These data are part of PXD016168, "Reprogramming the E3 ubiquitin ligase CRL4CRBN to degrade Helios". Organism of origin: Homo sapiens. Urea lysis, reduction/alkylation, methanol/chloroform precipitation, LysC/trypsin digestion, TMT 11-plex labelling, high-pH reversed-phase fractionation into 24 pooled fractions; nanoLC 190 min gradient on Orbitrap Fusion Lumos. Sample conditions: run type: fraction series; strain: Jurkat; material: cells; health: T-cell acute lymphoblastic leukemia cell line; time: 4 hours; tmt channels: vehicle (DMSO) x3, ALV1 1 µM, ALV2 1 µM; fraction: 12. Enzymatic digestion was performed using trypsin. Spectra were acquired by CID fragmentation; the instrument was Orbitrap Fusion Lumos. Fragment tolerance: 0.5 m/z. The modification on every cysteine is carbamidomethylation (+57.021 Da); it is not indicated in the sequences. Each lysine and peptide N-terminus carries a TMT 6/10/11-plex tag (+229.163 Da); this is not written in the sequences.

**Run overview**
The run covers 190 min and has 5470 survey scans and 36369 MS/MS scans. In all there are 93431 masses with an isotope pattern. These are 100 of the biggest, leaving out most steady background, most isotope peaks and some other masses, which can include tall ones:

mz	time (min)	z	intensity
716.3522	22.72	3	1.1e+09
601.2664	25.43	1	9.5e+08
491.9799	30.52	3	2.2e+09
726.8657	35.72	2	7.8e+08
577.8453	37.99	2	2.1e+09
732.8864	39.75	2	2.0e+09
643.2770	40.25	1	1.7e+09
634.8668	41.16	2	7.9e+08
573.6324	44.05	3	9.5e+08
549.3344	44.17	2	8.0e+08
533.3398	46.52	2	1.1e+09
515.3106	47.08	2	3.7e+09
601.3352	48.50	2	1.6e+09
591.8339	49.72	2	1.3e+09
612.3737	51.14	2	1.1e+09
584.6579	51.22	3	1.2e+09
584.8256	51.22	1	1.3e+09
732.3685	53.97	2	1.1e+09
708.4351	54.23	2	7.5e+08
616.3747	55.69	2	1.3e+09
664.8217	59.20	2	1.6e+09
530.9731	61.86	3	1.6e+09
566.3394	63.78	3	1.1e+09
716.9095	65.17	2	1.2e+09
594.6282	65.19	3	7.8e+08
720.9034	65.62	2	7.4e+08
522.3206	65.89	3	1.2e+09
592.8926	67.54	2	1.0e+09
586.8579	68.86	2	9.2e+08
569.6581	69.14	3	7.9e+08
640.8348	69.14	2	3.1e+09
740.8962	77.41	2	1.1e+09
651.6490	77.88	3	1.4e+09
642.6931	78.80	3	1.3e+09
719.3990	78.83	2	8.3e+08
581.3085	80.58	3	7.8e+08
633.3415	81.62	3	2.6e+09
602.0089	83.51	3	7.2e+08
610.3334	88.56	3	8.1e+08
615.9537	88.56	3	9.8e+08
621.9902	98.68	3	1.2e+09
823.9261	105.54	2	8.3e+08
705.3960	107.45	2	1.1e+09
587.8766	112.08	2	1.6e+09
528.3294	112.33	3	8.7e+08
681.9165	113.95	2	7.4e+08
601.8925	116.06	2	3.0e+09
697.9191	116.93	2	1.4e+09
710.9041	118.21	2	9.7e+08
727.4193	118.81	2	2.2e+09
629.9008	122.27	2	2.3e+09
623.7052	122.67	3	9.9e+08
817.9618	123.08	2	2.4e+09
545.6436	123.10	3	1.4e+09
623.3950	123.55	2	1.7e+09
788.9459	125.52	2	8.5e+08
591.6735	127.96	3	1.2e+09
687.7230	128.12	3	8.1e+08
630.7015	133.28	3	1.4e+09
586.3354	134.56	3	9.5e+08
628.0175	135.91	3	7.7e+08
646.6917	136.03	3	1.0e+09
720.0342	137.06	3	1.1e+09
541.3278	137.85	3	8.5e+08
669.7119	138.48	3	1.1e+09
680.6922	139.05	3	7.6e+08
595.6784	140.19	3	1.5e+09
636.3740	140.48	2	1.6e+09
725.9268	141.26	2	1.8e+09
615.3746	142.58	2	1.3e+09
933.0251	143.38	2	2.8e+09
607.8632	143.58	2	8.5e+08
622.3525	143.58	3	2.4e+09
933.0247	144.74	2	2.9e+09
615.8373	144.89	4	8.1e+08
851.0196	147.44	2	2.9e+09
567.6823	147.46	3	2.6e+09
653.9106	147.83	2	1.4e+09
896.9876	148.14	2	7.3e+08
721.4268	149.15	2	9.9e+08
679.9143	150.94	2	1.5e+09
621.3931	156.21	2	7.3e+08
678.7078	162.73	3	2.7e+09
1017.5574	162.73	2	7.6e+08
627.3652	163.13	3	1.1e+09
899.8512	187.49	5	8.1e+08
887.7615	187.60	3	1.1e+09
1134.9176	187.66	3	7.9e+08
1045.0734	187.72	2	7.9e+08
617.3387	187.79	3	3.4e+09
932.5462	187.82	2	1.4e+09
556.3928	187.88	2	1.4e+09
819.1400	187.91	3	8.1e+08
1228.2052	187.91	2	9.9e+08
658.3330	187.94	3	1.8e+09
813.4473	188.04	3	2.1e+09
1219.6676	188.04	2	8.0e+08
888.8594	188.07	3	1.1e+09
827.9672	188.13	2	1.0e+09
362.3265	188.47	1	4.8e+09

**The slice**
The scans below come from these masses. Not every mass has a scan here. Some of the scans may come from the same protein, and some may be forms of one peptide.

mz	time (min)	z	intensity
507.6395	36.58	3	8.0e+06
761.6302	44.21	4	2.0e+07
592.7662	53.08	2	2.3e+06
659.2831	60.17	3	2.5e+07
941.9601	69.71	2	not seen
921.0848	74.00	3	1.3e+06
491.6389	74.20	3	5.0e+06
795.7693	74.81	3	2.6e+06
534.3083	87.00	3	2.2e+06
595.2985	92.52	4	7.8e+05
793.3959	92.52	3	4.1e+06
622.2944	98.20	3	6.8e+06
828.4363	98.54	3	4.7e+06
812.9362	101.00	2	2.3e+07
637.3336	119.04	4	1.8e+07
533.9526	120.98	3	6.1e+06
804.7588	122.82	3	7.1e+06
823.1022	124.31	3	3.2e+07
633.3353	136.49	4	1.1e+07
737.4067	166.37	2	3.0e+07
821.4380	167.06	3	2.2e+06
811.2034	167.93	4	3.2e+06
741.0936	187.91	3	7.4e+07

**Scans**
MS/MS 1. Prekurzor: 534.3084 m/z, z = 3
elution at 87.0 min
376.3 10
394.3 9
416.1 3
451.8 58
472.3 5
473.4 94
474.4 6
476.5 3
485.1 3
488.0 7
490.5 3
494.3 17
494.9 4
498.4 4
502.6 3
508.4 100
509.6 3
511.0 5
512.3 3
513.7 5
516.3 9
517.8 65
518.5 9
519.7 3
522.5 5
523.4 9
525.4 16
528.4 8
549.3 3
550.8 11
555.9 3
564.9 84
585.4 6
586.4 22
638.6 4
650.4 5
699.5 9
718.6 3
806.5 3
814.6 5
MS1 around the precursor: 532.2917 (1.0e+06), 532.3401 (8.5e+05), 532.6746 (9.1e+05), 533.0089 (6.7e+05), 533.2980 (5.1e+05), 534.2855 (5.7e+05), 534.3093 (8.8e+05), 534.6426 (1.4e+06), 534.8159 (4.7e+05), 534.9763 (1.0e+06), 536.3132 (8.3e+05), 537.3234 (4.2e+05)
Labelled peaks: y1 376.3; b5²⁺ 394.3; b6²⁺ 451.8; y2 473.4; y2 13C 474.4; y6²⁺ 476.5; b7²⁺ 508.4; p-H2O³⁺ 528.4; b8²⁺ 564.9; y3 586.4; b4 650.4; y4 699.5; y5 814.6
Peptide: SEGFHDILPK
Reliability: confident

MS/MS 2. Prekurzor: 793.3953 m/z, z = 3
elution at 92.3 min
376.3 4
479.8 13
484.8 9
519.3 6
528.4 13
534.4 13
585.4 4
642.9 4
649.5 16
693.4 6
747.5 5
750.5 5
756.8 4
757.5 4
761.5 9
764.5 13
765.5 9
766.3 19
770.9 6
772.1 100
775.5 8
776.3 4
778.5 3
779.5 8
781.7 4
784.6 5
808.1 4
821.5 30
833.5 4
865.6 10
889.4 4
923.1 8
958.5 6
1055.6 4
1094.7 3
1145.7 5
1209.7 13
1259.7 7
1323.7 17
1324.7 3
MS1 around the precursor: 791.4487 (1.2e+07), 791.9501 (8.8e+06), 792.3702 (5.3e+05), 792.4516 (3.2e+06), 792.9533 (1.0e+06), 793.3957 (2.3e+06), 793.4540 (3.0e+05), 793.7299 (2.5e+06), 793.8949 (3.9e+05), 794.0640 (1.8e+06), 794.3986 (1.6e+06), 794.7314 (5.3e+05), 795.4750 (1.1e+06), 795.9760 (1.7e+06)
Labelled peaks: y1 376.3; y7²⁺ 479.8; y8-H2O²⁺ 519.3; y8²⁺ 528.4; y3 534.4; y10²⁺ 642.9; y4 649.5; y5-NH3 747.5; b4 750.5; y5 764.5; b11²⁺ 779.5; b12²⁺ 808.1; y6 821.5; b5-H2O 833.5; b13²⁺ 865.6; b14²⁺ 923.1; y7 958.5; y8 1055.6; b7 1094.7; b8 1209.7; b9 1323.7; b9 13C 1324.7
Peptide: IM(ox)LFTNEDNPHGN(deam)DSAK
Reliability: confident

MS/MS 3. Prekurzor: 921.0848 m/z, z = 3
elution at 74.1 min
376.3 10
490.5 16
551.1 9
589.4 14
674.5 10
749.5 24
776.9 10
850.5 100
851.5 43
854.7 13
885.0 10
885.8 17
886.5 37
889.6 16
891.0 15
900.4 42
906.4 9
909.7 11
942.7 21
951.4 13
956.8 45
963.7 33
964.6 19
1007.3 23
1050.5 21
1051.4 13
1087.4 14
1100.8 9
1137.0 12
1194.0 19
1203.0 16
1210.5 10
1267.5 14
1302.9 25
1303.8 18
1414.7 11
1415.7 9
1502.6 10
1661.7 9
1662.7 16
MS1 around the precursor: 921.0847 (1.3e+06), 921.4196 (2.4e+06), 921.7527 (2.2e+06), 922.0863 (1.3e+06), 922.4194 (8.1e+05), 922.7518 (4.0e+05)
Labelled peaks: y1 376.3; y2 490.5; y7²⁺ 551.1; y3 589.4; y9²⁺ 674.5; y4 749.5; y11²⁺ 776.9; y5 850.5; y5 13C 851.5; b13-H2O²⁺ 891.0; b6 951.4; b14²⁺ 956.8; y6 963.7; y6 13C 964.6; b15²⁺ 1007.3; b7 or y15²⁺ 1050.5; b16²⁺ 1087.4; y7 1100.8; b17²⁺ 1137.0; b8 1210.5; b9 1267.5; b10 1414.7; b10 13C 1415.7; b12 1661.7
Peptide: QGCSCEVCGFSCHITCVNK
Reliability: confident

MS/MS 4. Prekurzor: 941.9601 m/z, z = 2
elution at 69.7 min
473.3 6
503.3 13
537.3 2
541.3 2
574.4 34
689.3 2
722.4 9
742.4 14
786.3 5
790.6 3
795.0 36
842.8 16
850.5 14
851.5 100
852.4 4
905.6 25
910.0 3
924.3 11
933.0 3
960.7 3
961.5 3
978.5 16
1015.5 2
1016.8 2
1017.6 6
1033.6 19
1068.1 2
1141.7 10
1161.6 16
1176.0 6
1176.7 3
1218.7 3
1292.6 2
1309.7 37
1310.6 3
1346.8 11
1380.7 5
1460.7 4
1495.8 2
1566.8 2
Labelled peaks: b3 503.3; y4 537.3; b4 574.4; y6 722.4; b6 742.4; y7 850.5; b7 905.6; p-H2O²⁺ 933.0; y8-NH3 961.5; y8 978.5; b8-H2O 1015.5; b8 1033.6; y9 1141.7; b9 1161.6; b10 1218.7; y11-NH3 1292.6; y11 1309.7; y11 13C 1310.6; b11 1346.8; y12 1380.7; b12 1460.7; y13 1495.8; y14 1566.8
Peptide: SADAPAYQQGQNQLY
Reliability: confident

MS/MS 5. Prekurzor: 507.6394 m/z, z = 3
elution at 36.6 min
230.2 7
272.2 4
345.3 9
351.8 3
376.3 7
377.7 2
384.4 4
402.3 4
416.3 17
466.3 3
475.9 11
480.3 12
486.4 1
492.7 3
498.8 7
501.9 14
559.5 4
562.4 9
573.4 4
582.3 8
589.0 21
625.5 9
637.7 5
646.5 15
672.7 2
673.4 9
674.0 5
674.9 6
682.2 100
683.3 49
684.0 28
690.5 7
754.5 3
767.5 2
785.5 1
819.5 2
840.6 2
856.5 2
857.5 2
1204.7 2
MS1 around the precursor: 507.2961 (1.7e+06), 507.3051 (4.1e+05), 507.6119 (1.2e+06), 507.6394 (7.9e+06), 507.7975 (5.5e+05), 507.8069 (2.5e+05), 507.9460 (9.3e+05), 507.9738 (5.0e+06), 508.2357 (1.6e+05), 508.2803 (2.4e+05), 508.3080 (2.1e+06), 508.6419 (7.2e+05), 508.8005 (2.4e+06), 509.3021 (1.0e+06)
Labelled peaks: no assignments
Peptide: unknown

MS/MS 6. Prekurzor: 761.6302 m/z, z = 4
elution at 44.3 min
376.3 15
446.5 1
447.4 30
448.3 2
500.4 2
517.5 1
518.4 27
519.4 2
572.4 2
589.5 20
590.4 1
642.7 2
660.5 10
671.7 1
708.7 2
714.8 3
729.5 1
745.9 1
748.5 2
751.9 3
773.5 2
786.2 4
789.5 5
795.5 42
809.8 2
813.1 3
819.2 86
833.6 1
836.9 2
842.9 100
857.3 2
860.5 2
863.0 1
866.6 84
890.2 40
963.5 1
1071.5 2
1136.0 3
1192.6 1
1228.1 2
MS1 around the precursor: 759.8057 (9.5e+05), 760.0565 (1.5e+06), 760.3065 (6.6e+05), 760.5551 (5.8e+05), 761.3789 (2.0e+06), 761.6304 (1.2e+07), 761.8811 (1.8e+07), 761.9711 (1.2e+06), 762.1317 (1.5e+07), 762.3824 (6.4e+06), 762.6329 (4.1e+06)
Labelled peaks: y1 376.3; y2 447.4; y2 13C 448.3; y3 518.4; y3 13C 519.4; y4 589.5; y4 13C 590.4; y5 660.5; b20³⁺ 714.8; b22³⁺ 795.5; b23³⁺ 819.2; b24³⁺ 842.9; b25³⁺ 866.6; b26³⁺ 890.2; b21²⁺ 1136.0
Peptide: GLGDSGSEGHSSLSSHSNSEELAAAAK
Reliability: probable

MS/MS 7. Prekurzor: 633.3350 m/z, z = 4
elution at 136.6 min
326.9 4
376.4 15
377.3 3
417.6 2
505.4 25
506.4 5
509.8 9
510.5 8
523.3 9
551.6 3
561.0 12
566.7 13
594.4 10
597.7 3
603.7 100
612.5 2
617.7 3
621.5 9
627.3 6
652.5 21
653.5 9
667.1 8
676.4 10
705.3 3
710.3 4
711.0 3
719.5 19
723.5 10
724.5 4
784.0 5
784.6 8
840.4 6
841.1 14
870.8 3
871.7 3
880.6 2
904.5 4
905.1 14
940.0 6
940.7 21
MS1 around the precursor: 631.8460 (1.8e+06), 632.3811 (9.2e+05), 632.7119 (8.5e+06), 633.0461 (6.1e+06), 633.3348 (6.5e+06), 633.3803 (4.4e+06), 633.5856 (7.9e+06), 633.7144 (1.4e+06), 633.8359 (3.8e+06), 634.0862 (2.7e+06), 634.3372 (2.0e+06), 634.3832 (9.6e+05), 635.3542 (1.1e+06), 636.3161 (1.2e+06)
Labelled peaks: y3²⁺ 326.9; y1 376.4; y1 13C 377.3; y2 505.4; y2 13C 506.4; b11³⁺ 523.3; b12³⁺ 561.0; b13³⁺ 603.7; b3 627.3; y3 652.5; y3 13C 653.5; b15³⁺ 676.4; b16³⁺ 719.5; y4 723.5; y4 13C 724.5; b11²⁺ 784.0; b12²⁺ 840.4; b13²⁺ 904.5; b14²⁺ 940.0
Peptide: MEHVQADHELFLQAFEK
Reliability: confident

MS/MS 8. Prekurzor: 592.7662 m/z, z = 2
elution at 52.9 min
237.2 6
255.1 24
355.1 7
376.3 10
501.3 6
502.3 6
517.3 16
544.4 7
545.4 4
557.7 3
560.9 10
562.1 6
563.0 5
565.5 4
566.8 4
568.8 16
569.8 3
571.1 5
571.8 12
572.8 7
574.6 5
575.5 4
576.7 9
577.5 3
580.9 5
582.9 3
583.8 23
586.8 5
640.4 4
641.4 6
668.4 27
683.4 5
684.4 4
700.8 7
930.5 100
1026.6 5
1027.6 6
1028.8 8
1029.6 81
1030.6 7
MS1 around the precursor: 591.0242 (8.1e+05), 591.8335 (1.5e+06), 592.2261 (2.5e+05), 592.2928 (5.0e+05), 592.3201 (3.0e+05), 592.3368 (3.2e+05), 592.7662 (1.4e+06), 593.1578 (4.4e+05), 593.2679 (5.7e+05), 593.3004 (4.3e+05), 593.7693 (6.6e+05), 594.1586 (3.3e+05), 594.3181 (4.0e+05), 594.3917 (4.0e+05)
Labelled peaks: y2-H2O 237.2; y2 255.1; y4 517.3; p-H2O²⁺ 583.8; a3 640.4; b3 668.4; b5 930.5; b6 1029.6; b6 13C 1030.6
Peptide: CYDFDVH
Reliability: likely

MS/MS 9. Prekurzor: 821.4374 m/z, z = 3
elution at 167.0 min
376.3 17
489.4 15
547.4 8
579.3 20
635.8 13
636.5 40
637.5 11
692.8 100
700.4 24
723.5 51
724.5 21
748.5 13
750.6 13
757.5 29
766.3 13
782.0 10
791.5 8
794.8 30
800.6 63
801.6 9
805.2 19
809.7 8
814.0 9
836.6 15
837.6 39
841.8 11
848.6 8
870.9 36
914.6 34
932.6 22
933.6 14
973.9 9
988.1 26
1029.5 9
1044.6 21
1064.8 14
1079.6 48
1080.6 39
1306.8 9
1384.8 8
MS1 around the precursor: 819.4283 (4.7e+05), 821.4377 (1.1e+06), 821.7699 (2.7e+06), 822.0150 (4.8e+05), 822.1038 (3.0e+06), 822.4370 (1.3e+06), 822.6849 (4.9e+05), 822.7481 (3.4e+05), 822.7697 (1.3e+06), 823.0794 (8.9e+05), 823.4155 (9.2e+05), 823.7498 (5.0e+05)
Labelled peaks: y1 376.3; y3 636.5; y10²⁺ 692.8; y4 723.5; y4 13C 724.5; b5 748.5; y11²⁺ 766.3; b13-H2O²⁺ 805.2; b13²⁺ 814.0; y5 836.6; b14²⁺ 870.9; b7 932.6; b7 13C 933.6; b8 1079.6; b8 13C 1080.6
Peptide: QAMGMLAFPPDTHISPYK
Reliability: confident

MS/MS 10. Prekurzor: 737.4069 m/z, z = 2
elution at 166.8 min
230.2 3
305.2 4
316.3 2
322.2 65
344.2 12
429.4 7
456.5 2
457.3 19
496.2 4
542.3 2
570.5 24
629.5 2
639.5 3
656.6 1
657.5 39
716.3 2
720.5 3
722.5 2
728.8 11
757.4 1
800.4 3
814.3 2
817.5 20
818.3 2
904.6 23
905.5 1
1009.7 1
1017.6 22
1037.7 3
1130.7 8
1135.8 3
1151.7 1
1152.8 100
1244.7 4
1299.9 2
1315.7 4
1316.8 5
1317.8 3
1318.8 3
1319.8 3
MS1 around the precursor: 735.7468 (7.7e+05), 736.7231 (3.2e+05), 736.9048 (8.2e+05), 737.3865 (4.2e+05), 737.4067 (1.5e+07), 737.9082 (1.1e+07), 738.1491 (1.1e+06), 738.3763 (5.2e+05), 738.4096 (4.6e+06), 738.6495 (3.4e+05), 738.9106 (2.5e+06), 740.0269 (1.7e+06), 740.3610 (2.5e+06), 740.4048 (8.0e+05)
Labelled peaks: y2-NH3 305.2; a1 316.3; y2 322.2; b1 344.2; a2 429.4; b2 457.3; b3 570.5; b4-H2O 639.5; b4 657.5; y5 720.5; y6-NH3 800.4; y6 817.5; y6 13C 818.3; y7 904.6; y7 13C 905.5; y8 1017.6; b7 1037.7; y9 1130.7; b8-NH3 1135.8; b8 1152.8; b9 1299.9
Peptide: NIISPPWDFR
Reliability: confident

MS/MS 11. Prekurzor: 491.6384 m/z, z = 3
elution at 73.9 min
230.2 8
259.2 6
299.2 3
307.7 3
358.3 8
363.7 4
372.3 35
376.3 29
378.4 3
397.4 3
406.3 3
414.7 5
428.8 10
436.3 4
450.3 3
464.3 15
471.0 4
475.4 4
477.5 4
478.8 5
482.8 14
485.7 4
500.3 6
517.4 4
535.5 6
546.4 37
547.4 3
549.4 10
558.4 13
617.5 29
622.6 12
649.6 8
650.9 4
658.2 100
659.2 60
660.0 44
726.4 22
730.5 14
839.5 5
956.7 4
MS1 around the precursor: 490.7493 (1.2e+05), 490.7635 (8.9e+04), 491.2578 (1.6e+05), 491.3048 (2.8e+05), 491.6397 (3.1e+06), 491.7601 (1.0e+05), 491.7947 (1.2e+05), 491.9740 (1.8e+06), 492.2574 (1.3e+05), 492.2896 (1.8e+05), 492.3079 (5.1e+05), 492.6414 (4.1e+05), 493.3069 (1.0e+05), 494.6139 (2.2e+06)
Labelled peaks: b2²⁺ 259.2; b3²⁺ 307.7; y1-H2O 358.3; b4²⁺ 372.3; y1 376.3; b5²⁺ 428.8; b6²⁺ 464.3; y7²⁺ 478.8; b2-NH3 500.3; b2 517.4; y3 546.4; y3 13C 547.4; b8²⁺ 549.4; y4 617.5; b4-NH3 726.4; y5 730.5; b5-NH3 839.5; y7 956.7
Peptide: MRPEIAGLK
Reliability: confident

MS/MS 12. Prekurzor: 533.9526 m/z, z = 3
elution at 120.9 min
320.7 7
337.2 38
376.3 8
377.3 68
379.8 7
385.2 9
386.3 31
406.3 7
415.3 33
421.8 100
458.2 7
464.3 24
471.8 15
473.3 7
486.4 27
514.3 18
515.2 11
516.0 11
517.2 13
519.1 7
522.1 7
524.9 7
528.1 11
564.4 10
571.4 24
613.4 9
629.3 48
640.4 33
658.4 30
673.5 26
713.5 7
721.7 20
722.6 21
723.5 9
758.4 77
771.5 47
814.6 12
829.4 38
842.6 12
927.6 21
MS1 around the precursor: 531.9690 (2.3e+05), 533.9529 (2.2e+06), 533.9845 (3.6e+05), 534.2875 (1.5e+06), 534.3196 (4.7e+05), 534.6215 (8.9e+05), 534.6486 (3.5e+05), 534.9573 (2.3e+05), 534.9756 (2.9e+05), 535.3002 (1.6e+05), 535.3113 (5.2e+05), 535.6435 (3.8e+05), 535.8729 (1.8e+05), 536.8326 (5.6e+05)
Labelled peaks: y6²⁺ 379.8; y3 385.2; b5²⁺ 386.3; y7-H2O²⁺ 406.3; y7²⁺ 415.3; b6²⁺ 421.8; b2 458.2; y8²⁺ 471.8; b7²⁺ 486.4; y4 514.3; p-H2O³⁺ 528.1; b3 571.4; y5 629.3; b4-H2O 640.4; b4 658.4; b11²⁺ 713.5; y6 758.4; b5 771.5; y7 829.4; b6 842.6
Peptide: DIISIAEDED(-h2o)LR
Reliability: likely
Could also be: DIISIAEDE(-h2o)DLR [unlikely]; DIISIAED(-h2o)EDLR [unlikely]
Localization is not certain.

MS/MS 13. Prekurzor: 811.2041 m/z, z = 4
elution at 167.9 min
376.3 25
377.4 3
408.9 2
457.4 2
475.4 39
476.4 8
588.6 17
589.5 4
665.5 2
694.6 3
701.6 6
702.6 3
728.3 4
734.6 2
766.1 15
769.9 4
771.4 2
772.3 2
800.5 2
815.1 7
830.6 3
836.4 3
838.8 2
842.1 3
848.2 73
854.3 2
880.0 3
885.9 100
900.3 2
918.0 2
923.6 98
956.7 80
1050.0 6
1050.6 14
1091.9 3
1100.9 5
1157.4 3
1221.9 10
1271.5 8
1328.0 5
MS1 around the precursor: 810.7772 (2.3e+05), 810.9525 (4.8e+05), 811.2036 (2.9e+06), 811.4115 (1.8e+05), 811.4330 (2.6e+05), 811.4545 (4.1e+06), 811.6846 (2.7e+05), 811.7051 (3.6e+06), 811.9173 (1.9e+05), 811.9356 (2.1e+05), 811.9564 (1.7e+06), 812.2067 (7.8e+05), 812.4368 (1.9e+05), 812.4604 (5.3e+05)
Labelled peaks: y1 376.3; y1 13C 377.4; y2 475.4; y2 13C 476.4; y3 588.6; y3 13C 589.5; y4 701.6; y4 13C 702.6; b10²⁺ 771.4; y5 800.5; y13-H2O²⁺ 842.1; b13²⁺ or b22³⁺ 956.7; b15²⁺ 1050.0; b16-H2O²⁺ 1091.9; b16²⁺ 1100.9; b17²⁺ 1157.4; b18²⁺ 1221.9; b19²⁺ 1271.5; b20²⁺ 1328.0
Peptide: NDKPSPNSENEQNSVTLEVLLVK
Reliability: confident

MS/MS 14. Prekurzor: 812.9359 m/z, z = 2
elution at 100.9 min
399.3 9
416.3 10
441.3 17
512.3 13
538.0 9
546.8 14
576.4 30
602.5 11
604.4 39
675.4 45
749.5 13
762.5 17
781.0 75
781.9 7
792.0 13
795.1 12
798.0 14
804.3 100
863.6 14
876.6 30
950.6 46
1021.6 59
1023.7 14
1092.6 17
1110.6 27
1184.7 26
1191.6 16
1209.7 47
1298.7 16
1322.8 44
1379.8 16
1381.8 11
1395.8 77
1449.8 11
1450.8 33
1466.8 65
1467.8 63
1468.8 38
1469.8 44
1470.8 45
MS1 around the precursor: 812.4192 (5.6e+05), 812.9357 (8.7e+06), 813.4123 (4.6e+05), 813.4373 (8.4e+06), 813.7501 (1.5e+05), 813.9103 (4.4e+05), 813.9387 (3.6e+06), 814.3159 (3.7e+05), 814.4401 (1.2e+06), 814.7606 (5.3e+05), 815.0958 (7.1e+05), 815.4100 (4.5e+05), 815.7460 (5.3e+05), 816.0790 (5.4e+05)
Labelled peaks: y4-NH3 399.3; y4 416.3; b2 441.3; a3 576.4; y6 602.5; b3 604.4; b4 675.4; y7 749.5; b5 762.5; p-H2O²⁺ 804.3; y8 863.6; b6 876.6; y9 950.6; y10 1021.6; b7 1023.7; b8-H2O 1092.6; b8 1110.6; y11 1184.7; b9-H2O 1191.6; b9 1209.7; y12 1298.7; b10 1322.8; b11 1379.8; b12 1450.8
Peptide: PNYASNFSVIGAR
Reliability: confident

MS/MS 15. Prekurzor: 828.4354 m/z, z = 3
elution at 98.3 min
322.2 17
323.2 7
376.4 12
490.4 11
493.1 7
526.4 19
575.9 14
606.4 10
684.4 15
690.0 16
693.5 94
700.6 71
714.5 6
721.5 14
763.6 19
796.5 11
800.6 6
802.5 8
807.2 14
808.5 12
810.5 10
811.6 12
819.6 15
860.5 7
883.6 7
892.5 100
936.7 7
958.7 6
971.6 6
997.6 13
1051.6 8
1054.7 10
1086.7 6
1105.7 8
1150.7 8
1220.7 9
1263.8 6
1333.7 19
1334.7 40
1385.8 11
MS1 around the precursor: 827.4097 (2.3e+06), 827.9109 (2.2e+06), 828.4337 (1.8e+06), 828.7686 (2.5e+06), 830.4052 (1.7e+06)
Labelled peaks: y1 376.4; y2 490.4; b7²⁺ 526.4; b8²⁺ 575.9; b3-H2O 606.4; b10²⁺ 690.0; y4 700.6; b11²⁺ 763.6; y5-H2O 811.6; b13-H2O²⁺ 883.6; b13²⁺ 892.5; b6 936.7; y6 958.7; b15²⁺ 997.6; b7 1051.6; b16²⁺ 1054.7; y7 1105.7; b8 1150.7; y8 1220.7; b9 1263.8; y9 1333.7
Peptide: EHQQALDVLDM(ox)EEPINK
Reliability: confident

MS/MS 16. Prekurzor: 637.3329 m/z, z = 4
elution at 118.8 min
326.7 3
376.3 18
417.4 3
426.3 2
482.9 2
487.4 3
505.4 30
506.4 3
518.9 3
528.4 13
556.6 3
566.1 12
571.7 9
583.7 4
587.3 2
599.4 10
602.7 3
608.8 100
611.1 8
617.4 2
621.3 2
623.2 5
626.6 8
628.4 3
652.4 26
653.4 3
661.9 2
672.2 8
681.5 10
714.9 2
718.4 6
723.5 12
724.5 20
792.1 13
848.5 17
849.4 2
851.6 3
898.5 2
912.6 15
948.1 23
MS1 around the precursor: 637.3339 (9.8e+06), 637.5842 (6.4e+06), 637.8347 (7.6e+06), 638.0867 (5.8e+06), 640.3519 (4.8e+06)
Compared with scan 7, this peptide measures about 15.99 Da heavier. The peaks in common include scan 7's y1, y2, y3, y3²⁺ and y4. Shifted by that mass, divided by the ion's charge: that scan's b11²⁺ to 792.1, b11³⁺ to 528.4, b12²⁺ to 848.5, b12³⁺ to 566.1, b13²⁺ to 912.6.
Labelled peaks: y3²⁺ 326.7; y1 376.3; y5²⁺ 426.3; y2-H2O 487.4; y2 505.4; b11³⁺ 528.4; y7²⁺ 556.6; b12³⁺ 566.1; b13³⁺ 608.8; y3 652.4; y3 13C 653.4; b9²⁺ 661.9; b15³⁺ or y15³⁺ 681.5; y4 723.5; b11²⁺ 792.1; b12²⁺ 848.5; y5 851.6; b13²⁺ 912.6; b14²⁺ 948.1
Peptide: M(ox)EHVQADHELFLQAFEK
Reliability: confident

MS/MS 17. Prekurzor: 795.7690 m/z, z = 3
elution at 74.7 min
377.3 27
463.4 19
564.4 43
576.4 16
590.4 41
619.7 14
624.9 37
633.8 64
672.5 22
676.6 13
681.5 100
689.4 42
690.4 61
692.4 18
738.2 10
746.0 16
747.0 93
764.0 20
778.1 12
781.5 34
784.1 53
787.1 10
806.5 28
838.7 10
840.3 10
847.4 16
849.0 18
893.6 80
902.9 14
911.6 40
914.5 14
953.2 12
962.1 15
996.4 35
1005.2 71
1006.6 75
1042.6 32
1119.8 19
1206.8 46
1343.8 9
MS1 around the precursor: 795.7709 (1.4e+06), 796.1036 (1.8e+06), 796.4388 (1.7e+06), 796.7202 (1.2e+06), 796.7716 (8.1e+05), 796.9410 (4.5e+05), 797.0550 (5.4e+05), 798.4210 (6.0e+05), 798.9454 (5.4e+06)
Labelled peaks: b1 377.3; y2 463.4; y3 564.4; b10-H2O²⁺ 624.9; b10²⁺ 633.8; y10²⁺ 672.5; b11-H2O²⁺ 681.5; b5 689.4; b11²⁺ 690.4; y4 692.4; b12-H2O²⁺ 738.2; b12²⁺ 747.0; b13-H2O²⁺ 781.5; y5 806.5; b14-H2O²⁺ 838.7; y13-H2O²⁺ 840.3; b14²⁺ 847.4; y13²⁺ 849.0; y6 893.6; b15²⁺ 911.6; b7 914.5; b16-H2O²⁺ 953.2; b16²⁺ 962.1; y17²⁺ 1005.2; y7 1006.6; b8 1042.6; y8 1119.8; y9 1206.8; y10 1343.8
Peptide: FPGSAPQQHSILSNQTSK
Reliability: confident

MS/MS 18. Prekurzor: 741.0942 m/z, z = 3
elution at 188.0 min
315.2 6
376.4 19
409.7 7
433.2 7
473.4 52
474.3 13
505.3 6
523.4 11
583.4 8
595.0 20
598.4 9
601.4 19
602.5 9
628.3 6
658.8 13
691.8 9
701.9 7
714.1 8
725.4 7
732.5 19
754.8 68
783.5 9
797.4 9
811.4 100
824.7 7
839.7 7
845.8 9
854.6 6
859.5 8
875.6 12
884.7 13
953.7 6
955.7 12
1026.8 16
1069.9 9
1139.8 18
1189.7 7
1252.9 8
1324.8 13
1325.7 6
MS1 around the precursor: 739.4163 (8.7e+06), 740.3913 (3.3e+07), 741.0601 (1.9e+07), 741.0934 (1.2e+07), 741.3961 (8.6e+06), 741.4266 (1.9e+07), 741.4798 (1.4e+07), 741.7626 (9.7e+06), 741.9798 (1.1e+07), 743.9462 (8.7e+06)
Labelled peaks: y1 376.4; y2 473.4; y2 13C 474.3; y3-H2O 583.4; b9²⁺ 595.0; y3 601.4; y3 13C 602.5; b12²⁺ 754.8; b13²⁺ 811.4
Peptide: YGALALQEIFDGIQPK
Reliability: probable

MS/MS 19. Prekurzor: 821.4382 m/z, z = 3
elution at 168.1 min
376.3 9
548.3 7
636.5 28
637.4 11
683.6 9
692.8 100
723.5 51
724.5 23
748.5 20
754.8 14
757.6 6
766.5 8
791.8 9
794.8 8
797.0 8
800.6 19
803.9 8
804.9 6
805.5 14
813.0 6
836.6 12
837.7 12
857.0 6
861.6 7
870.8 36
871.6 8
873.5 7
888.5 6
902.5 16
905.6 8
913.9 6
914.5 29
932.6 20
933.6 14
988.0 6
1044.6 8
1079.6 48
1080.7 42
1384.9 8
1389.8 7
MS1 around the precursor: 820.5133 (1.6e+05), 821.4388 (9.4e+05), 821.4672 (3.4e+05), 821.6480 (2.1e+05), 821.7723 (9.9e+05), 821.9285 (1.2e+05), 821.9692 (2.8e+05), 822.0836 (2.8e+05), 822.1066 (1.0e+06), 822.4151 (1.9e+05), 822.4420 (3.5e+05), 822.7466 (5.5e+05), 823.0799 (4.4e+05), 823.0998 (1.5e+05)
The same precursor as scan 9. The peaks in common include that scan's b7, b8, b14²⁺, y1, y3, y4, y5 and y10²⁺.
Labelled peaks: y1 376.3; y3 636.5; y10-H2O²⁺ 683.6; y10²⁺ 692.8; y4 723.5; y4 13C 724.5; b5 748.5; y5 836.6; b6 861.6; b14²⁺ 870.8; b15²⁺ 913.9; b7 932.6; b7 13C 933.6; b8 1079.6
Peptide: QAMGMLAFPPDTHISPYK
Reliability: probable

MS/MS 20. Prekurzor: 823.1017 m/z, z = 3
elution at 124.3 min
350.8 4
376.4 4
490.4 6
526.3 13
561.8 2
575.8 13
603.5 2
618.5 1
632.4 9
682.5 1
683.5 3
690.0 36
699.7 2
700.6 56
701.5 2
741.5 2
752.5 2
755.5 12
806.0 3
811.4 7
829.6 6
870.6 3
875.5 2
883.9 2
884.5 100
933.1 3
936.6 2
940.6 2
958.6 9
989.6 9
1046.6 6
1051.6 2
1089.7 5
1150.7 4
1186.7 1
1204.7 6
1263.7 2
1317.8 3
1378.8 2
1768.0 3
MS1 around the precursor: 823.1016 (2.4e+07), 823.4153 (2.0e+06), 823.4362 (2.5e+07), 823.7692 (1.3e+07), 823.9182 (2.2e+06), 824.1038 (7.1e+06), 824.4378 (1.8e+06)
Relative to scan 15, the neutral mass is about 16.00 Da lighter. Recurring here: that scan's b8, b8²⁺, b9, b10²⁺, y1, y2, y4 and y6. Shifted by that mass, divided by the ion's charge: that scan's b11²⁺ to 755.5, b13²⁺ to 884.5, b15²⁺ to 989.6, y7 to 1089.7, y8 to 1204.7.
Labelled peaks: y4²⁺ 350.8; y1 376.4; y2 490.4; b7²⁺ 526.3; b8²⁺ 575.8; y3 603.5; b9²⁺ 632.4; y4-H2O 682.5; y4-NH3 683.5; b10²⁺ 690.0; y4 700.6; y4 13C 701.5; b4 752.5; b11²⁺ 755.5; y5 829.6; b13-H2O²⁺ 875.5; b13²⁺ 884.5; b14²⁺ 933.1; b6 936.6; y6 958.6; b15²⁺ 989.6; b7 1051.6; y7 1089.7; b8 1150.7; y8 1204.7; b9 1263.7; y9 1317.8; b10 1378.8; b13 1768.0
Peptide: EHQQALDVLDMEEPINK
Reliability: confident

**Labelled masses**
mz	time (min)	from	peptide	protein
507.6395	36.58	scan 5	unknown	-
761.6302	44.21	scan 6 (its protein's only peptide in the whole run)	GLGDSGSEGHSSLSSHSNSEELAAAAK	DAB2IP (rests on one peptide)
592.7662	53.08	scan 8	CYDFDVH (uncertain)	CDC16, if the peptide is right
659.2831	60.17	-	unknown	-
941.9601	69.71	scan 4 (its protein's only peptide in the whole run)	SADAPAYQQGQNQLY	CD247 (rests on one peptide)
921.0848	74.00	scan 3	QGCSCEVCGFSCHITCVNK	CDC42BPA
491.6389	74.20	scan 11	MRPEIAGLK	MAN1B1
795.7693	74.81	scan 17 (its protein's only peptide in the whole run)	FPGSAPQQHSILSNQTSK	ESCO1 (rests on one peptide)
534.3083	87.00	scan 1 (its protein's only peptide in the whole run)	SEGFHDILPK	MAP7D3 (rests on one peptide)
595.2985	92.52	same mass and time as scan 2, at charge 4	IM(ox)LFTNEDNPHGN(deam)DSAK	XRCC6
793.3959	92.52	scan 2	IM(ox)LFTNEDNPHGN(deam)DSAK	XRCC6
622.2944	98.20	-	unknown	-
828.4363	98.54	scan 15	EHQQALDVLDM(ox)EEPINK	CDC16
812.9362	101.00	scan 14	PNYASNFSVIGAR	GAK
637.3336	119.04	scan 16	M(ox)EHVQADHELFLQAFEK	SUZ12
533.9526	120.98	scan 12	DIISIAEDED(-h2o)LR (site uncertain)	XRCC6
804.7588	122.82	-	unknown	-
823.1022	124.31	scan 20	EHQQALDVLDMEEPINK	CDC16
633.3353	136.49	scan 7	MEHVQADHELFLQAFEK	SUZ12
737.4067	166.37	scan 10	NIISPPWDFR	CDC16
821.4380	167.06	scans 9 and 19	QAMGMLAFPPDTHISPYK	MAEA
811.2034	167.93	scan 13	NDKPSPNSENEQNSVTLEVLLVK	SUZ12
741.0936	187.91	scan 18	YGALALQEIFDGIQPK	CSE1L

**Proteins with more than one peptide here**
- Scans 2 and 12: 2 peptides of X-ray repair cross-complementing protein 6 (XRCC6, P12956). These scans cover residues 166-182 and 219-230 of its 609 residues.
- Scans 7, 13 and 16: 2 peptides of Polycomb protein SUZ12 (SUZ12, Q15022). These scans cover residues 76-92 and 168-190 of its 739 residues.
- Scans 10, 15 and 20: 2 peptides of Cell division cycle protein 16 homolog (CDC16, Q13042). These scans cover residues 85-101 and 557-566 of its 620 residues. Scan 8 may belong here too.